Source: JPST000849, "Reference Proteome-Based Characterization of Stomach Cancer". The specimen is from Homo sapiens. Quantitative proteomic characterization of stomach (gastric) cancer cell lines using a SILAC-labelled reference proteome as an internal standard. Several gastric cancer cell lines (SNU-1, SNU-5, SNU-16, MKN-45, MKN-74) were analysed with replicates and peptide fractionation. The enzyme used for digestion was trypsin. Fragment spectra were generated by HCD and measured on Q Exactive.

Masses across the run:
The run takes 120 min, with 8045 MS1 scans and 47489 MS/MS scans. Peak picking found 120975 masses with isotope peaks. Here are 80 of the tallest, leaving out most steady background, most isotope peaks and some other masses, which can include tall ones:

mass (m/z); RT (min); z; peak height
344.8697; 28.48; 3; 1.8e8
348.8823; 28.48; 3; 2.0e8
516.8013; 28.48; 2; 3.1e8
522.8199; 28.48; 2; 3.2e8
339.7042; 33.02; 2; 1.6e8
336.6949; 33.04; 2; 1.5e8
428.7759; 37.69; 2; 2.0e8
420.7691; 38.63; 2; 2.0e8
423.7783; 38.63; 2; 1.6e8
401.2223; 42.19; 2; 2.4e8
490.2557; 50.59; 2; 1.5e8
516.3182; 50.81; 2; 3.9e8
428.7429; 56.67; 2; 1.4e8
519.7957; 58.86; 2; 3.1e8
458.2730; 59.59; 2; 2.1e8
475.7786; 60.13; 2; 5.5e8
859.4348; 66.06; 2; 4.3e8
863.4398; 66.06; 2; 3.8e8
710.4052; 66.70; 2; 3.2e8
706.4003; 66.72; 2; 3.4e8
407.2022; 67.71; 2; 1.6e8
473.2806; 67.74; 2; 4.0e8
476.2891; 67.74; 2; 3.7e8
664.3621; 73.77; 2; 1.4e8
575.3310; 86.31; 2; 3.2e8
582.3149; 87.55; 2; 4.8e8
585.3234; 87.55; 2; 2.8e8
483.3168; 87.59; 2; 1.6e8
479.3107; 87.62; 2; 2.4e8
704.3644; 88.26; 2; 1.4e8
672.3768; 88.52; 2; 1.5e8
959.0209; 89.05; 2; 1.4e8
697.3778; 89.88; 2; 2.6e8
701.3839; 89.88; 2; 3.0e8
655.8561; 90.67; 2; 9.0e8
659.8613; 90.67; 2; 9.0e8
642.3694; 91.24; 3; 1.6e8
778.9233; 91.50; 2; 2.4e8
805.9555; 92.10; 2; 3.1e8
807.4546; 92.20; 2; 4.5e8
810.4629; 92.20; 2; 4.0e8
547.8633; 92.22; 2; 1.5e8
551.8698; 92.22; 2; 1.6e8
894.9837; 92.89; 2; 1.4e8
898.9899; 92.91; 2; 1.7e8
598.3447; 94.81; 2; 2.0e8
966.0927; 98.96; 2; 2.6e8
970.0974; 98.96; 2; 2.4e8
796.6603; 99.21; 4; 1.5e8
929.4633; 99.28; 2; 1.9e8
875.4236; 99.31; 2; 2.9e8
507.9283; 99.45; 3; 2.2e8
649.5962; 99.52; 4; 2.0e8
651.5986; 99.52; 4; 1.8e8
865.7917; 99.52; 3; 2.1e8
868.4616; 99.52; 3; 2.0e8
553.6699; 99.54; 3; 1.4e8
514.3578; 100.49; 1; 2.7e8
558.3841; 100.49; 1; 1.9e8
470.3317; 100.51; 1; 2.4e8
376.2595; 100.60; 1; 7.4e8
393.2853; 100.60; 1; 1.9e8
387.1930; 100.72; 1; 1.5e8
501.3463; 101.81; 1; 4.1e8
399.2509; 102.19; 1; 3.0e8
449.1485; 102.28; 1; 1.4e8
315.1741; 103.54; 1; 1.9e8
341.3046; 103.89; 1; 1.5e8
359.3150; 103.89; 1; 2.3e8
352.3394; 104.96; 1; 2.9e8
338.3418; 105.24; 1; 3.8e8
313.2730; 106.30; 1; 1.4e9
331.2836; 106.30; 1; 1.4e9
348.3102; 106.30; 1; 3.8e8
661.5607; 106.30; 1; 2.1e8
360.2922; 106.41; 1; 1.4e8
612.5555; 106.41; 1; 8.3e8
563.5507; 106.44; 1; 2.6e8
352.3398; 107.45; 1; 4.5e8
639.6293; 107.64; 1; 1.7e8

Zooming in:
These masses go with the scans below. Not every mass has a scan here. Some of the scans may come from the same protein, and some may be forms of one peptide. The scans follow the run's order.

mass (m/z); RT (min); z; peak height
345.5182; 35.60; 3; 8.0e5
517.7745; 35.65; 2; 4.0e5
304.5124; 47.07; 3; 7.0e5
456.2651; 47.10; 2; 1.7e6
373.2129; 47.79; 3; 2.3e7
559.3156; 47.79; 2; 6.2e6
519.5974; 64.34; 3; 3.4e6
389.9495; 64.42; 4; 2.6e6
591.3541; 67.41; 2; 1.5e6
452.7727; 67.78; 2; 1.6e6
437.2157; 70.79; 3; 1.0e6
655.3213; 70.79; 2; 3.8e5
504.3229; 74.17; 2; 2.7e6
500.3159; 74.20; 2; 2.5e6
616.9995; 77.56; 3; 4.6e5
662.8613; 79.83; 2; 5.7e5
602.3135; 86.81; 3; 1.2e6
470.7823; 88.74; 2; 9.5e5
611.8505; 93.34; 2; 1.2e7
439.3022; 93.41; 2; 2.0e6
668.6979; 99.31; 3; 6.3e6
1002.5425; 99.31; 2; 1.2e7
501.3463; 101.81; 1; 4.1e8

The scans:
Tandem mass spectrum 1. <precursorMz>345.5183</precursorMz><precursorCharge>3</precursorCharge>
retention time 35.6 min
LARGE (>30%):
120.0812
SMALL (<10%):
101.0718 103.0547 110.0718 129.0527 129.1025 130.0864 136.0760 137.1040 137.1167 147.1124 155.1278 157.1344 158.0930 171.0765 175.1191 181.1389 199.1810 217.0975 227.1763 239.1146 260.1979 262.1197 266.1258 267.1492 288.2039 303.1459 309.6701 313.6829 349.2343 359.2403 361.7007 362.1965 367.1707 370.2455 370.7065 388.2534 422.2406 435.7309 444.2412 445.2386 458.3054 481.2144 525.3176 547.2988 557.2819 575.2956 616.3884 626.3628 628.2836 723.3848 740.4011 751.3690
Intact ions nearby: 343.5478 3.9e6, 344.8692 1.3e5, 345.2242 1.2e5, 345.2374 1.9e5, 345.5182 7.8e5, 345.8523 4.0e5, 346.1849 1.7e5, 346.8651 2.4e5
Top hit: FFNTHQLK
Confidence in the match: 99%
Identified fragments:
147.1124 → y1 +K
260.1979 → y2 +L
388.2534 → y3 +Q
525.3176 → y4 +H
626.3628 → y5 +T
313.6829 → y5++
740.4011 → y6 +N
370.7065 → y6++
444.2412 → y7++ +F
129.1025 → y1-H2O
130.0864 → y1-NH3
370.2455 → y3-H2O
723.3848 → y6-NH3
361.7007 → y6-H2O++
362.1965 → y6-NH3++
435.7309 → y7-NH3++
267.1492 → a2
239.1146 → int(TH)
262.1197 → int(FN)
266.1258 → int(HQ)
367.1707 → int(THQ)
481.2144 → int(NTHQ)
101.0718 → immonium Q
110.0718 → immonium H
120.0812 → immonium F

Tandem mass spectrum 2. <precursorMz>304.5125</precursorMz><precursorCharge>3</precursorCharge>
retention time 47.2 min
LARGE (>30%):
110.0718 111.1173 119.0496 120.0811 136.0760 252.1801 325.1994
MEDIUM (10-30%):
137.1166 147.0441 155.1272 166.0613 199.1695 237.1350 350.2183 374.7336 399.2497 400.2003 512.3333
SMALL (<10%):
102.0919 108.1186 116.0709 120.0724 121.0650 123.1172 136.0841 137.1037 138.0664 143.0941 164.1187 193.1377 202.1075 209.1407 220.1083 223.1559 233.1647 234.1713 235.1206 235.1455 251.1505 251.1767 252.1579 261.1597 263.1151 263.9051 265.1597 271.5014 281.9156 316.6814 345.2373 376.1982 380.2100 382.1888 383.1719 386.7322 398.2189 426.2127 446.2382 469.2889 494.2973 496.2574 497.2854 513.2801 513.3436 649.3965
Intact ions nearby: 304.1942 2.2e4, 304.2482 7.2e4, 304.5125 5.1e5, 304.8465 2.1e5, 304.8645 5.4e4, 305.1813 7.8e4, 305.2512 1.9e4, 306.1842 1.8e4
Top hit: YVHLFPK[Label:13C(6)15N(2)]
Confidence in the match: 99%
Identified fragments:
155.1272 → y1 +K[Label:13C(6)15N(2)]
252.1801 → y2 +P
399.2497 → y3 +F
512.3333 → y4 +L
649.3965 → y5 +H
325.1994 → y5++
374.7336 → y6++ +V
400.2003 → b3 +YVH
513.2801 → b4 +L
137.1166 → y1-H2O
234.1713 → y2-H2O
382.1888 → b3-H2O
235.1455 → a2
209.1407 → int(VH-CO)
223.1559 → int(HL-CO)
233.1647 → int(LF-CO)
237.1350 → int(VH)
251.1505 → int(HL)
261.1597 → int(LF)
350.2183 → int(VHL)
398.2189 → int(HLF)
497.2854 → int(VHLF)
110.0718 → immonium H
120.0811 → immonium F
136.0760 → immonium Y

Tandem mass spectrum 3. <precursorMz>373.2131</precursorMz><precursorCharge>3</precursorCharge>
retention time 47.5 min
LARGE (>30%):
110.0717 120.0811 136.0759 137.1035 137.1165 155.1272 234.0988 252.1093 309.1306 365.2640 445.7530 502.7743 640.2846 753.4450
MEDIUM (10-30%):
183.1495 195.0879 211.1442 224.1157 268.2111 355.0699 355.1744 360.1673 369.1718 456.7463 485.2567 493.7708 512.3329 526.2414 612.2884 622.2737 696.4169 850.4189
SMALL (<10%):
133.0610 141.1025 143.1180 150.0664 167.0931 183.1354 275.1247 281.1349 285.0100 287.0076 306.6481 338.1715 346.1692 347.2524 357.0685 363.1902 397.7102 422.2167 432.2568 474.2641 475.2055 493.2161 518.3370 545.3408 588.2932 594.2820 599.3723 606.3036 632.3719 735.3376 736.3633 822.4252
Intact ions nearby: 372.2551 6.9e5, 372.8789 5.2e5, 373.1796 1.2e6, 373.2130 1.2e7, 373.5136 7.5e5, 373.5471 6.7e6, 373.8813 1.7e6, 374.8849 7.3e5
Top hit: LGGHGPSFPLK[Label:13C(6)15N(2)]
Confidence in the match: 99%
Identified fragments:
155.1272 → y1 +K[Label:13C(6)15N(2)]
268.2111 → y2 +L
365.2640 → y3 +P
183.1354 → y3++
512.3329 → y4 +F
696.4169 → y6 +PS
753.4450 → y7 +G
445.7530 → y8++ +H
474.2641 → y9++ +G
502.7743 → y10++ +G
422.2167 → b5
606.3036 → b7 +PS
850.4189 → b9 +FP
137.1165 → y1-H2O
347.2524 → y3-H2O
493.7708 → y10-H2O++
588.2932 → b7-H2O
143.1180 → a2
822.4252 → a9
167.0931 → int(GH-CO)
183.1495 → int(PL-CO)
195.0879 → int(GH)
211.1442 → int(PL)
252.1093 → int(GGH)
309.1306 → int(GGHG)
110.0717 → immonium H
120.0811 → immonium F

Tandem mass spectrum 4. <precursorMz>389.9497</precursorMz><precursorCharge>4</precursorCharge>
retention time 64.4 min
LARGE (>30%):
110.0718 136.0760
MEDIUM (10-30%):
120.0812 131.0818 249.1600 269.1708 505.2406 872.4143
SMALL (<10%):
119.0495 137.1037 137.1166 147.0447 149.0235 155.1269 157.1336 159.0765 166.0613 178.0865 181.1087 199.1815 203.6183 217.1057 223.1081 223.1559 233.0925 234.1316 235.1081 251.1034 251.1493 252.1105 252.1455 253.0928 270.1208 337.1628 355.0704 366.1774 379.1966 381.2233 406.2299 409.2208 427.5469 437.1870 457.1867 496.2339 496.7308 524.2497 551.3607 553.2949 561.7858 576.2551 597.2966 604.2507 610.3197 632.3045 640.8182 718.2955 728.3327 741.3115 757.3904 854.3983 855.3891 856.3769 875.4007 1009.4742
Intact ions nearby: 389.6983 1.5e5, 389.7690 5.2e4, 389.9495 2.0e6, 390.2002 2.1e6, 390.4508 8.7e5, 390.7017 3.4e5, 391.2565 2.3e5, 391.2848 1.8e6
Top hit: LYSAIHDFGFHNK[Label:13C(6)15N(2)]
Confidence in the match: 99%
Identified fragments:
155.1269 → y1 +K[Label:13C(6)15N(2)]
269.1708 → y2 +N
406.2299 → y3 +H
203.6183 → y3++
553.2949 → y4 +F
610.3197 → y5 +G
757.3904 → y6 +F
379.1966 → y6++
872.4143 → y7 +D
1009.4742 → y8 +H
505.2406 → y8++
337.1628 → y8+++
561.7858 → y9++ +I
597.2966 → y10++ +A
640.8182 → y11++ +S
427.5469 → y11+++
137.1166 → y1-H2O
252.1455 → y2-NH3
854.3983 → y7-H2O
855.3891 → y7-NH3
496.2339 → y8-H2O++
496.7308 → y8-NH3++
632.3045 → y11-NH3++
249.1600 → a2
131.0818 → int(SA-CO)
159.0765 → int(SA)
223.1081 → int(YS-CO)
223.1559 → int(IH-CO)
233.0925 → int(YS-H2O)
251.1034 → int(YS)
251.1493 → int(IH)
252.1105 → int(HN)
253.0928 → int(HD)
366.1774 → int(IHD)
409.2208 → int(SAIH)
457.1867 → int(HDFG)
110.0718 → immonium H
120.0812 → immonium F
136.0760 → immonium Y

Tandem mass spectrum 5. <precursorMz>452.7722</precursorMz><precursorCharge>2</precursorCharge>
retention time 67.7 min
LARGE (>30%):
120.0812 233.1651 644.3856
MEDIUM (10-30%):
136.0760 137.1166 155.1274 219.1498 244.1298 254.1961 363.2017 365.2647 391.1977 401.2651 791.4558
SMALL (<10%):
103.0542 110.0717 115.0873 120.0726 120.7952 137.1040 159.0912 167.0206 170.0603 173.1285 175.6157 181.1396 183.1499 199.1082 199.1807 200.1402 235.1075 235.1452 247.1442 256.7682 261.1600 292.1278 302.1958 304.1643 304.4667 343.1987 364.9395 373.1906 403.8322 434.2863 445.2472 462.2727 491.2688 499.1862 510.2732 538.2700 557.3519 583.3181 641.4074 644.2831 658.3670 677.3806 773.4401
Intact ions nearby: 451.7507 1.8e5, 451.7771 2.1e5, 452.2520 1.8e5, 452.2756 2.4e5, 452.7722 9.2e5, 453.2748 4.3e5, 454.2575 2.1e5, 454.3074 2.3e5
Top hit: IFSGVFVK[Label:13C(6)15N(2)]
Confidence in the match: 99%
Identified fragments:
155.1274 → y1 +K[Label:13C(6)15N(2)]
254.1961 → y2 +V
401.2651 → y3 +F
557.3519 → y5 +GV
644.3856 → y6 +S
791.4558 → y7 +F
261.1600 → b2 +IF
137.1166 → y1-H2O
773.4401 → y7-H2O
233.1651 → a2
219.1498 → int(VF-CO)
235.1075 → int(FS)
244.1298 → int(SGV)
247.1442 → int(VF)
292.1278 → int(FSG)
304.1643 → int(GVF)
391.1977 → int(FSGV)
120.0812 → immonium F

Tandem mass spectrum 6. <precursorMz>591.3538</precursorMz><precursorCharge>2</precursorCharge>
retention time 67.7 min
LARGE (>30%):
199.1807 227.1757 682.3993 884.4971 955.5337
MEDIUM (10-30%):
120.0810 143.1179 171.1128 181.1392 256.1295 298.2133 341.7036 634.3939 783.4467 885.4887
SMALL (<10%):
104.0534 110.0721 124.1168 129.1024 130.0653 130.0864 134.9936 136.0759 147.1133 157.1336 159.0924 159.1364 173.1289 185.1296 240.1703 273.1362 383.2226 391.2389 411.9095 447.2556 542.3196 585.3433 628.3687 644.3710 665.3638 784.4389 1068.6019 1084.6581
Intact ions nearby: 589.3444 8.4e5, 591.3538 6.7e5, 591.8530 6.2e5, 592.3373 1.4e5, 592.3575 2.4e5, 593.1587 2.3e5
Top hit: ILATTPSAVFR[Label:13C(6)]
Confidence in the match: 99%
Identified fragments:
181.1392 → y1 +R[Label:13C(6)]
585.3433 → y5
682.3993 → y6 +P
341.7036 → y6++
783.4467 → y7 +T
884.4971 → y8 +T
955.5337 → y9 +A
227.1757 → b2 +IL
298.2133 → b3 +A
383.2226 → y7-H2O++
199.1807 → a2
143.1179 → int(AV-CO)
157.1336 → int(LA-CO)
171.1128 → int(AV)
185.1296 → int(LA)
256.1295 → int(PSA)
120.0810 → immonium F

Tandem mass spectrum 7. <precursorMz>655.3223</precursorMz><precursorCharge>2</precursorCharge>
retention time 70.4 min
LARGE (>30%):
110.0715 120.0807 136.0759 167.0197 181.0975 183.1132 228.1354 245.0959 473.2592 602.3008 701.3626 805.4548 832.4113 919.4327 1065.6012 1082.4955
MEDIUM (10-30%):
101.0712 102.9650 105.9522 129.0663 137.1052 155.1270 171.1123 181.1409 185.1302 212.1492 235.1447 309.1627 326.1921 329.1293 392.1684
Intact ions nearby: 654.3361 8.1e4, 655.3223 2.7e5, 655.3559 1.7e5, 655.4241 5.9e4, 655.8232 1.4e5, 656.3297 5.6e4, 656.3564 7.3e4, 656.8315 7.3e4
Top hit: GAVYSMVEFNGK[Label:13C(6)15N(2)]
Confidence in the match: 99%
Identified fragments:
155.1270 → y1 +K[Label:13C(6)15N(2)]
212.1492 → y2 +G
326.1921 → y3 +N
473.2592 → y4 +F
602.3008 → y5 +E
701.3626 → y6 +V
832.4113 → y7 +M
919.4327 → y8 +S
1082.4955 → y9 +Y
129.0663 → b2 +GA
228.1354 → b3 +V
309.1627 → y3-NH3
101.0712 → a2
171.1123 → int(AV)
120.0807 → immonium F
136.0759 → immonium Y

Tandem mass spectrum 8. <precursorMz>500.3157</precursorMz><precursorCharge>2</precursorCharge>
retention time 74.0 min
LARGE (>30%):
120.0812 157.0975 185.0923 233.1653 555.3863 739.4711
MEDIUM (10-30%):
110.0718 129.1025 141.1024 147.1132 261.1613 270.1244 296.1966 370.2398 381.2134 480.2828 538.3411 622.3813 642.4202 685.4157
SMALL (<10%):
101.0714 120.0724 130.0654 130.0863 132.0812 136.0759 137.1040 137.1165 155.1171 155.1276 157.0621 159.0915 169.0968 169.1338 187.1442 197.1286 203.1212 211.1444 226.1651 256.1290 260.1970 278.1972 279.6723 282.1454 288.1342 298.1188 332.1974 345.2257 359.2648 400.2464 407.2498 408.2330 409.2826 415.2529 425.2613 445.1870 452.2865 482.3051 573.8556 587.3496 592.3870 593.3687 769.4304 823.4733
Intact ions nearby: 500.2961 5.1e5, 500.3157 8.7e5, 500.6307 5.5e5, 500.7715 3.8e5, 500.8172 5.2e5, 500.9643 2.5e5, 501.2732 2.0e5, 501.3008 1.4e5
Top hit: FLPSPVVIK
Confidence in the match: 98%
Identified fragments:
147.1132 → y1 +K
260.1970 → y2 +I
359.2648 → y3 +V
555.3863 → y5 +PV
278.1972 → y5++
642.4202 → y6 +S
739.4711 → y7 +P
370.2398 → y7++
261.1613 → b2 +FL
129.1025 → y1-H2O
130.0863 → y1-NH3
233.1653 → a2
157.0975 → int(PS-CO)
169.1338 → int(PV-CO)
185.0923 → int(PS)
197.1286 → int(PV)
211.1444 → int(LP)
282.1454 → int(PSP)
296.1966 → int(PVV)
381.2134 → int(PSPV)
409.2826 → int(PVVI)
480.2828 → int(PSPVV)
593.3687 → int(PSPVVI)
120.0812 → immonium F

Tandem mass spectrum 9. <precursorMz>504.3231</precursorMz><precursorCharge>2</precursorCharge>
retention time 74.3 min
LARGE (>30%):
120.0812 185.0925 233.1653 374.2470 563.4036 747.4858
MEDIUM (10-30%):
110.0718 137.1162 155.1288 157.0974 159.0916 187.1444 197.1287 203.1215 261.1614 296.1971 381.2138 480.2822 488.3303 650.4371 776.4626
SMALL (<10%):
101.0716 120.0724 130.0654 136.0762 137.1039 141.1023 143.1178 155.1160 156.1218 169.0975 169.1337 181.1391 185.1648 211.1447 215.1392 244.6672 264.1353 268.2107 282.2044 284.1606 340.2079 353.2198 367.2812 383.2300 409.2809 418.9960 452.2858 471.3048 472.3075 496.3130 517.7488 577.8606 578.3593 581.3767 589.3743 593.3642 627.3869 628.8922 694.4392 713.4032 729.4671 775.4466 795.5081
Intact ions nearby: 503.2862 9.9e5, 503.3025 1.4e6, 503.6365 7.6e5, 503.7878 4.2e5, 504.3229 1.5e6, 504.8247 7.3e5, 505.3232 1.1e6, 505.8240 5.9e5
Relative to scan 8, this peptide measures about 8.01 Da heavier. The peaks in common include scan 8's b2. Shifted by that mass, divided by the ion's charge: scan 8's y1 to 155.1288, y2 to 268.2107, y3 to 367.2812, y5 to 563.4036, y5++ to 282.2044.
Top hit: FLPSPVVIK[Label:13C(6)15N(2)]
Confidence in the match: 99%
Identified fragments:
155.1288 → y1 +K[Label:13C(6)15N(2)]
268.2107 → y2 +I
367.2812 → y3 +V
563.4036 → y5 +PV
282.2044 → y5++
650.4371 → y6 +S
747.4858 → y7 +P
374.2470 → y7++
261.1614 → b2 +FL
137.1162 → y1-H2O
729.4671 → y7-H2O
340.2079 → b3-H2O
233.1653 → a2
157.0974 → int(PS-CO)
169.1337 → int(PV-CO)
185.0925 → int(PS)
197.1287 → int(PV)
211.1447 → int(LP)
284.1606 → int(SPV)
296.1971 → int(PVV)
381.2138 → int(PSPV)
383.2300 → int(SPVV)
409.2809 → int(PVVI)
480.2822 → int(PSPVV)
593.3642 → int(PSPVVI)
120.0812 → immonium F

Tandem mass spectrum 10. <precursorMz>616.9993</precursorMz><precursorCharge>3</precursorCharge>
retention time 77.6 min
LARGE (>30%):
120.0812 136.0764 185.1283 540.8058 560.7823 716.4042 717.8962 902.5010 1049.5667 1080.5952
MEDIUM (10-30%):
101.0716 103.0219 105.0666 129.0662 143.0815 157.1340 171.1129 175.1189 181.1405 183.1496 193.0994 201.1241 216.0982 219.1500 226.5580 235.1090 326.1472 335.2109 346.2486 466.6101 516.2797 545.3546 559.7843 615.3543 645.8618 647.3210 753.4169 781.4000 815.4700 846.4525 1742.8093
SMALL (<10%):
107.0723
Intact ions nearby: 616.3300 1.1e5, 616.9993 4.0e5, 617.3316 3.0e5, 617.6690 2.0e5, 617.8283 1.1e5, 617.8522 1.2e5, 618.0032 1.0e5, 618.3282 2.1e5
Top hit: GASQASGPLPGPHFPLPGR[Label:13C(6)]
Confidence in the match: 99%
Identified fragments:
181.1405 → y1 +R[Label:13C(6)]
335.2109 → y3 +PG
545.3546 → y5 +PL
1080.5952 → y10
540.8058 → y10++
645.8618 → y12++ +PL
717.8962 → y14++ +SG
753.4169 → y15++ +A
129.0662 → b2 +GA
216.0982 → b3 +S
326.1472 → b4-H2O
101.0716 → a2
120.0812 → immonium F

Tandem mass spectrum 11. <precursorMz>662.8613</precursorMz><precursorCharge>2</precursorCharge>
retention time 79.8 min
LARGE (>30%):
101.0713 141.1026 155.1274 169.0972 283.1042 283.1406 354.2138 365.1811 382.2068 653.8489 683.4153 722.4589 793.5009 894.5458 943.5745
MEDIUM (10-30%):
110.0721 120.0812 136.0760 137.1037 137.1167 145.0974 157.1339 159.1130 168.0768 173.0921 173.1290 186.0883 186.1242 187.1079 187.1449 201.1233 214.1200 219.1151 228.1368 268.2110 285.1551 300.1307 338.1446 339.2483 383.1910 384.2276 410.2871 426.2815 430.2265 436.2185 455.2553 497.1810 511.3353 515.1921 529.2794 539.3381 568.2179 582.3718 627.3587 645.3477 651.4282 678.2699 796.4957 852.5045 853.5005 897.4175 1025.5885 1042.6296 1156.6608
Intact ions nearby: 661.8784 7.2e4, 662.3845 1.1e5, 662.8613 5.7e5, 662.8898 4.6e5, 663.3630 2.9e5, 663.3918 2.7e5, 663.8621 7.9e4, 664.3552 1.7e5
Top hit: QGNMTAALQAALK[Label:13C(6)15N(2)]
Confidence in the match: 99%
Identified fragments:
155.1274 → y1 +K[Label:13C(6)15N(2)]
268.2110 → y2 +L
339.2483 → y3 +A
410.2871 → y4 +A
651.4282 → y6 +LQ
722.4589 → y7 +A
793.5009 → y8 +A
894.5458 → y9 +T
1025.5885 → y10 +M
186.0883 → b2 +QG
300.1307 → b3 +N
137.1167 → y1-H2O
168.0768 → b2-H2O
283.1042 → b3-NH3
515.1921 → b5-NH3
897.4175 → b9-H2O
101.0713 → a1
653.8489 → p-H2O++

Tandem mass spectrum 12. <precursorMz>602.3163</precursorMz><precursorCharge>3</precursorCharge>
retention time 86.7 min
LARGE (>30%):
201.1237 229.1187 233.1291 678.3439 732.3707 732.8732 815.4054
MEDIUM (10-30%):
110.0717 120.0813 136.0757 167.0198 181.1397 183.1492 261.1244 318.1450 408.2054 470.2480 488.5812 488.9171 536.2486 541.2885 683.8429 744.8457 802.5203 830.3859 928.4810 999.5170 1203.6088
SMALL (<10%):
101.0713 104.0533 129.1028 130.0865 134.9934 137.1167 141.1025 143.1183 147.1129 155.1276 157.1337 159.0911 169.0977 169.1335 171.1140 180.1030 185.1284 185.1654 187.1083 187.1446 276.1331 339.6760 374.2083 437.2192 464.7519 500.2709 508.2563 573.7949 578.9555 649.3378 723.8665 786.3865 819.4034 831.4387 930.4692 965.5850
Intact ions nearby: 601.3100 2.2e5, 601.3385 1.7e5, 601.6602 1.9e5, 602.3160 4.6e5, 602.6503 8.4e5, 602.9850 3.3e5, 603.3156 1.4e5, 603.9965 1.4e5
Top hit: DLLPYGFAIHHAGMTR[Label:13C(6)]
Confidence in the match: 99%
Identified fragments:
181.1397 → y1 +R[Label:13C(6)]
470.2480 → y4 +GMT
541.2885 → y5 +A
678.3439 → y6 +H
339.6760 → y6++
815.4054 → y7 +H
408.2054 → y7++
928.4810 → y8 +I
464.7519 → y8++
999.5170 → y9 +A
500.2709 → y9++
573.7949 → y10++ +F
1203.6088 → y11 +G
683.8429 → y12++ +Y
732.3707 → y13++ +P
488.5812 → y13+++
229.1187 → b2 +DL
723.8665 → y13-NH3++
201.1237 → a2
157.1337 → int(AI-CO)
185.1284 → int(AI)
233.1291 → int(PY-CO)
261.1244 → int(PY)
276.1331 → int(GFA)
318.1450 → int(PYG)
374.2083 → int(LPY)
536.2486 → int(PYGFA)
649.3378 → int(PYGFAI)
104.0533 → immonium M
110.0717 → immonium H
120.0813 → immonium F
136.0757 → immonium Y
732.8732 → y13++ 13C

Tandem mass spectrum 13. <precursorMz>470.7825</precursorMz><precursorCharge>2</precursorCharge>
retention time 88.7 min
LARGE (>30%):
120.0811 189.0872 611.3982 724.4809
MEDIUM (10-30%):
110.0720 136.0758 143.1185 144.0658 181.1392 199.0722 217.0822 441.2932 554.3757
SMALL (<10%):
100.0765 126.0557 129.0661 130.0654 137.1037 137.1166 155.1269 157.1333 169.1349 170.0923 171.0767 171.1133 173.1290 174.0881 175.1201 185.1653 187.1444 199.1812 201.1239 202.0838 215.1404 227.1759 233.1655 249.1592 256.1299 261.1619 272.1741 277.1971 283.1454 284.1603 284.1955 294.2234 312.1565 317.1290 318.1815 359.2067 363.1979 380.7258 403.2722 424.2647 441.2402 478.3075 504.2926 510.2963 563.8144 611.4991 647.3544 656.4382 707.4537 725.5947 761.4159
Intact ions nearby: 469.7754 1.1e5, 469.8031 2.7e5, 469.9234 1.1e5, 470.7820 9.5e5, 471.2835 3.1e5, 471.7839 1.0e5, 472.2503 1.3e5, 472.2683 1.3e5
Top hit: DTLGLFLR[Label:13C(6)]
Confidence in the match: 99%
Identified fragments:
181.1392 → y1 +R[Label:13C(6)]
294.2234 → y2 +L
441.2932 → y3 +F
554.3757 → y4 +L
611.3982 → y5 +G
724.4809 → y6 +L
217.0822 → b2 +DT
277.1971 → y2-NH3
424.2647 → y3-NH3
707.4537 → y6-NH3
199.0722 → b2-H2O
312.1565 → b3-H2O
189.0872 → a2
143.1185 → int(LG-CO)
171.1133 → int(LG)
187.1444 → int(TL-CO)
215.1404 → int(TL)
233.1655 → int(LF-CO)
261.1619 → int(LF)
284.1955 → int(LGL)
318.1815 → int(GLF)
120.0811 → immonium F

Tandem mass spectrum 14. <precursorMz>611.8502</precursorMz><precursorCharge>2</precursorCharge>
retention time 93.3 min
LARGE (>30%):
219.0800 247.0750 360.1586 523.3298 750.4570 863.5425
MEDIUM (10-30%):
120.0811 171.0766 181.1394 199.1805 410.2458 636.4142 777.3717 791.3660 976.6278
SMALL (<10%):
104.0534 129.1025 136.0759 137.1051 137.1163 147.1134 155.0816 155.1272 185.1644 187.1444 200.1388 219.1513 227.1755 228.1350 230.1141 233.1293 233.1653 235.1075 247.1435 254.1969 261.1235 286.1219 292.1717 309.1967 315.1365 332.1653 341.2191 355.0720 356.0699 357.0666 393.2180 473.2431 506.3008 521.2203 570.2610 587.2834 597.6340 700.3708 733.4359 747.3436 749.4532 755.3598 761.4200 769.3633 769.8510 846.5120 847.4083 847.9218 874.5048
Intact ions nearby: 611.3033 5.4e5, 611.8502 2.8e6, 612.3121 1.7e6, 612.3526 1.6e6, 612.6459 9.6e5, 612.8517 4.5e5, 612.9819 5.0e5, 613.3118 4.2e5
Top hit: DMLINILTQR[Label:13C(6)]
Confidence in the match: 99%
Identified fragments:
181.1394 → y1 +R[Label:13C(6)]
309.1967 → y2 +Q
410.2458 → y3 +T
523.3298 → y4 +L
636.4142 → y5 +I
750.4570 → y6 +N
863.5425 → y7 +I
976.6278 → y8 +L
247.0750 → b2 +DM
360.1586 → b3 +L
473.2431 → b4 +I
587.2834 → b5 +N
700.3708 → b6 +I
292.1717 → y2-NH3
393.2180 → y3-NH3
506.3008 → y4-NH3
733.4359 → y6-NH3
846.5120 → y7-NH3
570.2610 → b5-NH3
219.0800 → a2
332.1653 → a3
199.1805 → int(LI-CO)
200.1388 → int(IN-CO)
227.1755 → int(LI)
228.1350 → int(IN)
230.1141 → int(TQ)
341.2191 → int(LIN)
104.0534 → immonium M

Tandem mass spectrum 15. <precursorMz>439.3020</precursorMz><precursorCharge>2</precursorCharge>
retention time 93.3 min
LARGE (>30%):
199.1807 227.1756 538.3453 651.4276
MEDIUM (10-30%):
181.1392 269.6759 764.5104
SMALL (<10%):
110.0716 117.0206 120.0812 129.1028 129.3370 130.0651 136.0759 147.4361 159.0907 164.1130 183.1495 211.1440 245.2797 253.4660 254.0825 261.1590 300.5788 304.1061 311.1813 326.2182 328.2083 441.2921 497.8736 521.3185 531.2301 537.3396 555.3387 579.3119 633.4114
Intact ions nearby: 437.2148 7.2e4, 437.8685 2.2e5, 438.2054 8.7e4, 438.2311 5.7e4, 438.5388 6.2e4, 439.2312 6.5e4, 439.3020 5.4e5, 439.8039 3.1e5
Top hit: LLLPLFR[Label:13C(6)]
Confidence in the match: 50%
Alternatives: ILLPLFR[Label:13C(6)] (50%)
Identified fragments, taking the likeliest candidate:
181.1392 → y1 +R[Label:13C(6)]
328.2083 → y2 +F
441.2921 → y3 +L
538.3453 → y4 +P
269.6759 → y4++
651.4276 → y5 +L
326.2182 → y5++
764.5104 → y6 +L
227.1756 → b2 +LL
164.1130 → y1-NH3
311.1813 → y2-NH3
521.3185 → y4-NH3
199.1807 → a2
183.1495 → int(LP-CO)
211.1440 → int(LP)
261.1590 → int(LF)
120.0812 → immonium F

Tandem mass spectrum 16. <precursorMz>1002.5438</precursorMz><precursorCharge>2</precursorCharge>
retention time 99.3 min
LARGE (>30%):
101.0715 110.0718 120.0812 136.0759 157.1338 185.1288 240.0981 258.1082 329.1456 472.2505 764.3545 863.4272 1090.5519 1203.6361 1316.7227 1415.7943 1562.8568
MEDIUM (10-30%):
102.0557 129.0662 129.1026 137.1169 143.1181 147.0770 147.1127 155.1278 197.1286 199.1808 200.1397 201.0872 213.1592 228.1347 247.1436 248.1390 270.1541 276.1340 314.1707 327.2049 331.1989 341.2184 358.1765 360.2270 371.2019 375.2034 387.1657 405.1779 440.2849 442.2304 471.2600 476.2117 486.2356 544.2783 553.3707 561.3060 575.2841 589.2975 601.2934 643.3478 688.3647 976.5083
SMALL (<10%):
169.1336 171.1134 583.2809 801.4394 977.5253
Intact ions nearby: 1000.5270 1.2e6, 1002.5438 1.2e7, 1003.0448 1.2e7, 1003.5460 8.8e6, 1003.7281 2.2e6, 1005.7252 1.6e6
Top hit: LAEQFVLLNLVYETTDK[Label:13C(6)15N(2)]
Confidence in the match: 99%
Identified fragments:
155.1278 → y1 +K[Label:13C(6)15N(2)]
270.1541 → y2 +D
371.2019 → y3 +T
472.2505 → y4 +T
601.2934 → y5 +E
764.3545 → y6 +Y
863.4272 → y7 +V
976.5083 → y8 +L
1090.5519 → y9 +N
1203.6361 → y10 +L
1316.7227 → y11 +L
1415.7943 → y12 +V
1562.8568 → y13 +F
185.1288 → b2 +LA
314.1707 → b3 +E
442.2304 → b4 +Q
589.2975 → b5 +F
688.3647 → b6 +V
137.1169 → y1-H2O
583.2809 → y5-H2O
157.1338 → a2
561.3060 → a5
200.1397 → int(LN-CO)
201.0872 → int(AE)
213.1592 → int(VL)
228.1347 → int(LN)
240.0981 → int(EQ-H2O)
247.1436 → int(FV)
248.1390 → int(QF-CO)
258.1082 → int(EQ)
276.1340 → int(QF)
327.2049 → int(NLV)
329.1456 → int(AEQ)
341.2184 → int(LLN)
360.2270 → int(FVL)
375.2034 → int(QFV)
387.1657 → int(EQF-H2O)
405.1779 → int(EQF)
440.2849 → int(VLLN)
476.2117 → int(AEQF)
101.0715 → immonium Q
102.0557 → immonium E
120.0812 → immonium F
136.0759 → immonium Y

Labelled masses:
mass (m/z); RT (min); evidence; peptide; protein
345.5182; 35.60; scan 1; FFNTHQLK; TRIP12
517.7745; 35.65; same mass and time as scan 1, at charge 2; FFNTHQLK; TRIP12
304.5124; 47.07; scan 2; YVHLFPK[Label:13C(6)15N(2)]; SNRNP200
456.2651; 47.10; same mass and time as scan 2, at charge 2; YVHLFPK[Label:13C(6)15N(2)]; SNRNP200
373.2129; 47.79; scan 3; LGGHGPSFPLK[Label:13C(6)15N(2)]; XRCC5
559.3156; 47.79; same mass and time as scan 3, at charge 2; LGGHGPSFPLK[Label:13C(6)15N(2)]; XRCC5
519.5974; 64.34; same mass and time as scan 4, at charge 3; LYSAIHDFGFHNK[Label:13C(6)15N(2)]; ANXA10
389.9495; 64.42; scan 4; LYSAIHDFGFHNK[Label:13C(6)15N(2)]; ANXA10
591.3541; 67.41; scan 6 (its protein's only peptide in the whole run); ILATTPSAVFR[Label:13C(6)]; AAAS (rests on one peptide)
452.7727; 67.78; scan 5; IFSGVFVK[Label:13C(6)15N(2)]; RPL7L1
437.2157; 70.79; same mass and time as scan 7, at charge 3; GAVYSMVEFNGK[Label:13C(6)15N(2)]; DDB1
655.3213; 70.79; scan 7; GAVYSMVEFNGK[Label:13C(6)15N(2)]; DDB1
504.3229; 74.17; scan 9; FLPSPVVIK[Label:13C(6)15N(2)]; CUL3
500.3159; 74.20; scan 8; FLPSPVVIK; CUL3
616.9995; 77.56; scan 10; GASQASGPLPGPHFPLPGR[Label:13C(6)]; TRIP6
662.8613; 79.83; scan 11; QGNMTAALQAALK[Label:13C(6)15N(2)]; ARPC5
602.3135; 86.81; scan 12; DLLPYGFAIHHAGMTR[Label:13C(6)]; SNRNP200
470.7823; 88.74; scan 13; DTLGLFLR[Label:13C(6)]; SNRNP200
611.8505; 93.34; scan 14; DMLINILTQR[Label:13C(6)]; ANXA10
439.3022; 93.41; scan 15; LLLPLFR[Label:13C(6)] (I or L uncertain); NTMT1 (or a close relative)
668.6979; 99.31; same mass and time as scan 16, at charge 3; LAEQFVLLNLVYETTDK[Label:13C(6)15N(2)]; AGR2
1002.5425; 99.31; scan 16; LAEQFVLLNLVYETTDK[Label:13C(6)15N(2)]; AGR2
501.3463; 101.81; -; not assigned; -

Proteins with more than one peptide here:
- Scans 2, 12 and 13: 3 peptides of U5 small nuclear ribonucleoprotein 200 kDa helicase (SNRNP200, O75643). These scans cover residues 746-753, 776-791 and 1177-1183 of its 2136 residues.
- Scans 4 and 14: 2 peptides of Annexin A10 (ANXA10, Q9UJ72). These scans cover residues 38-47 and 256-268 of its 324 residues.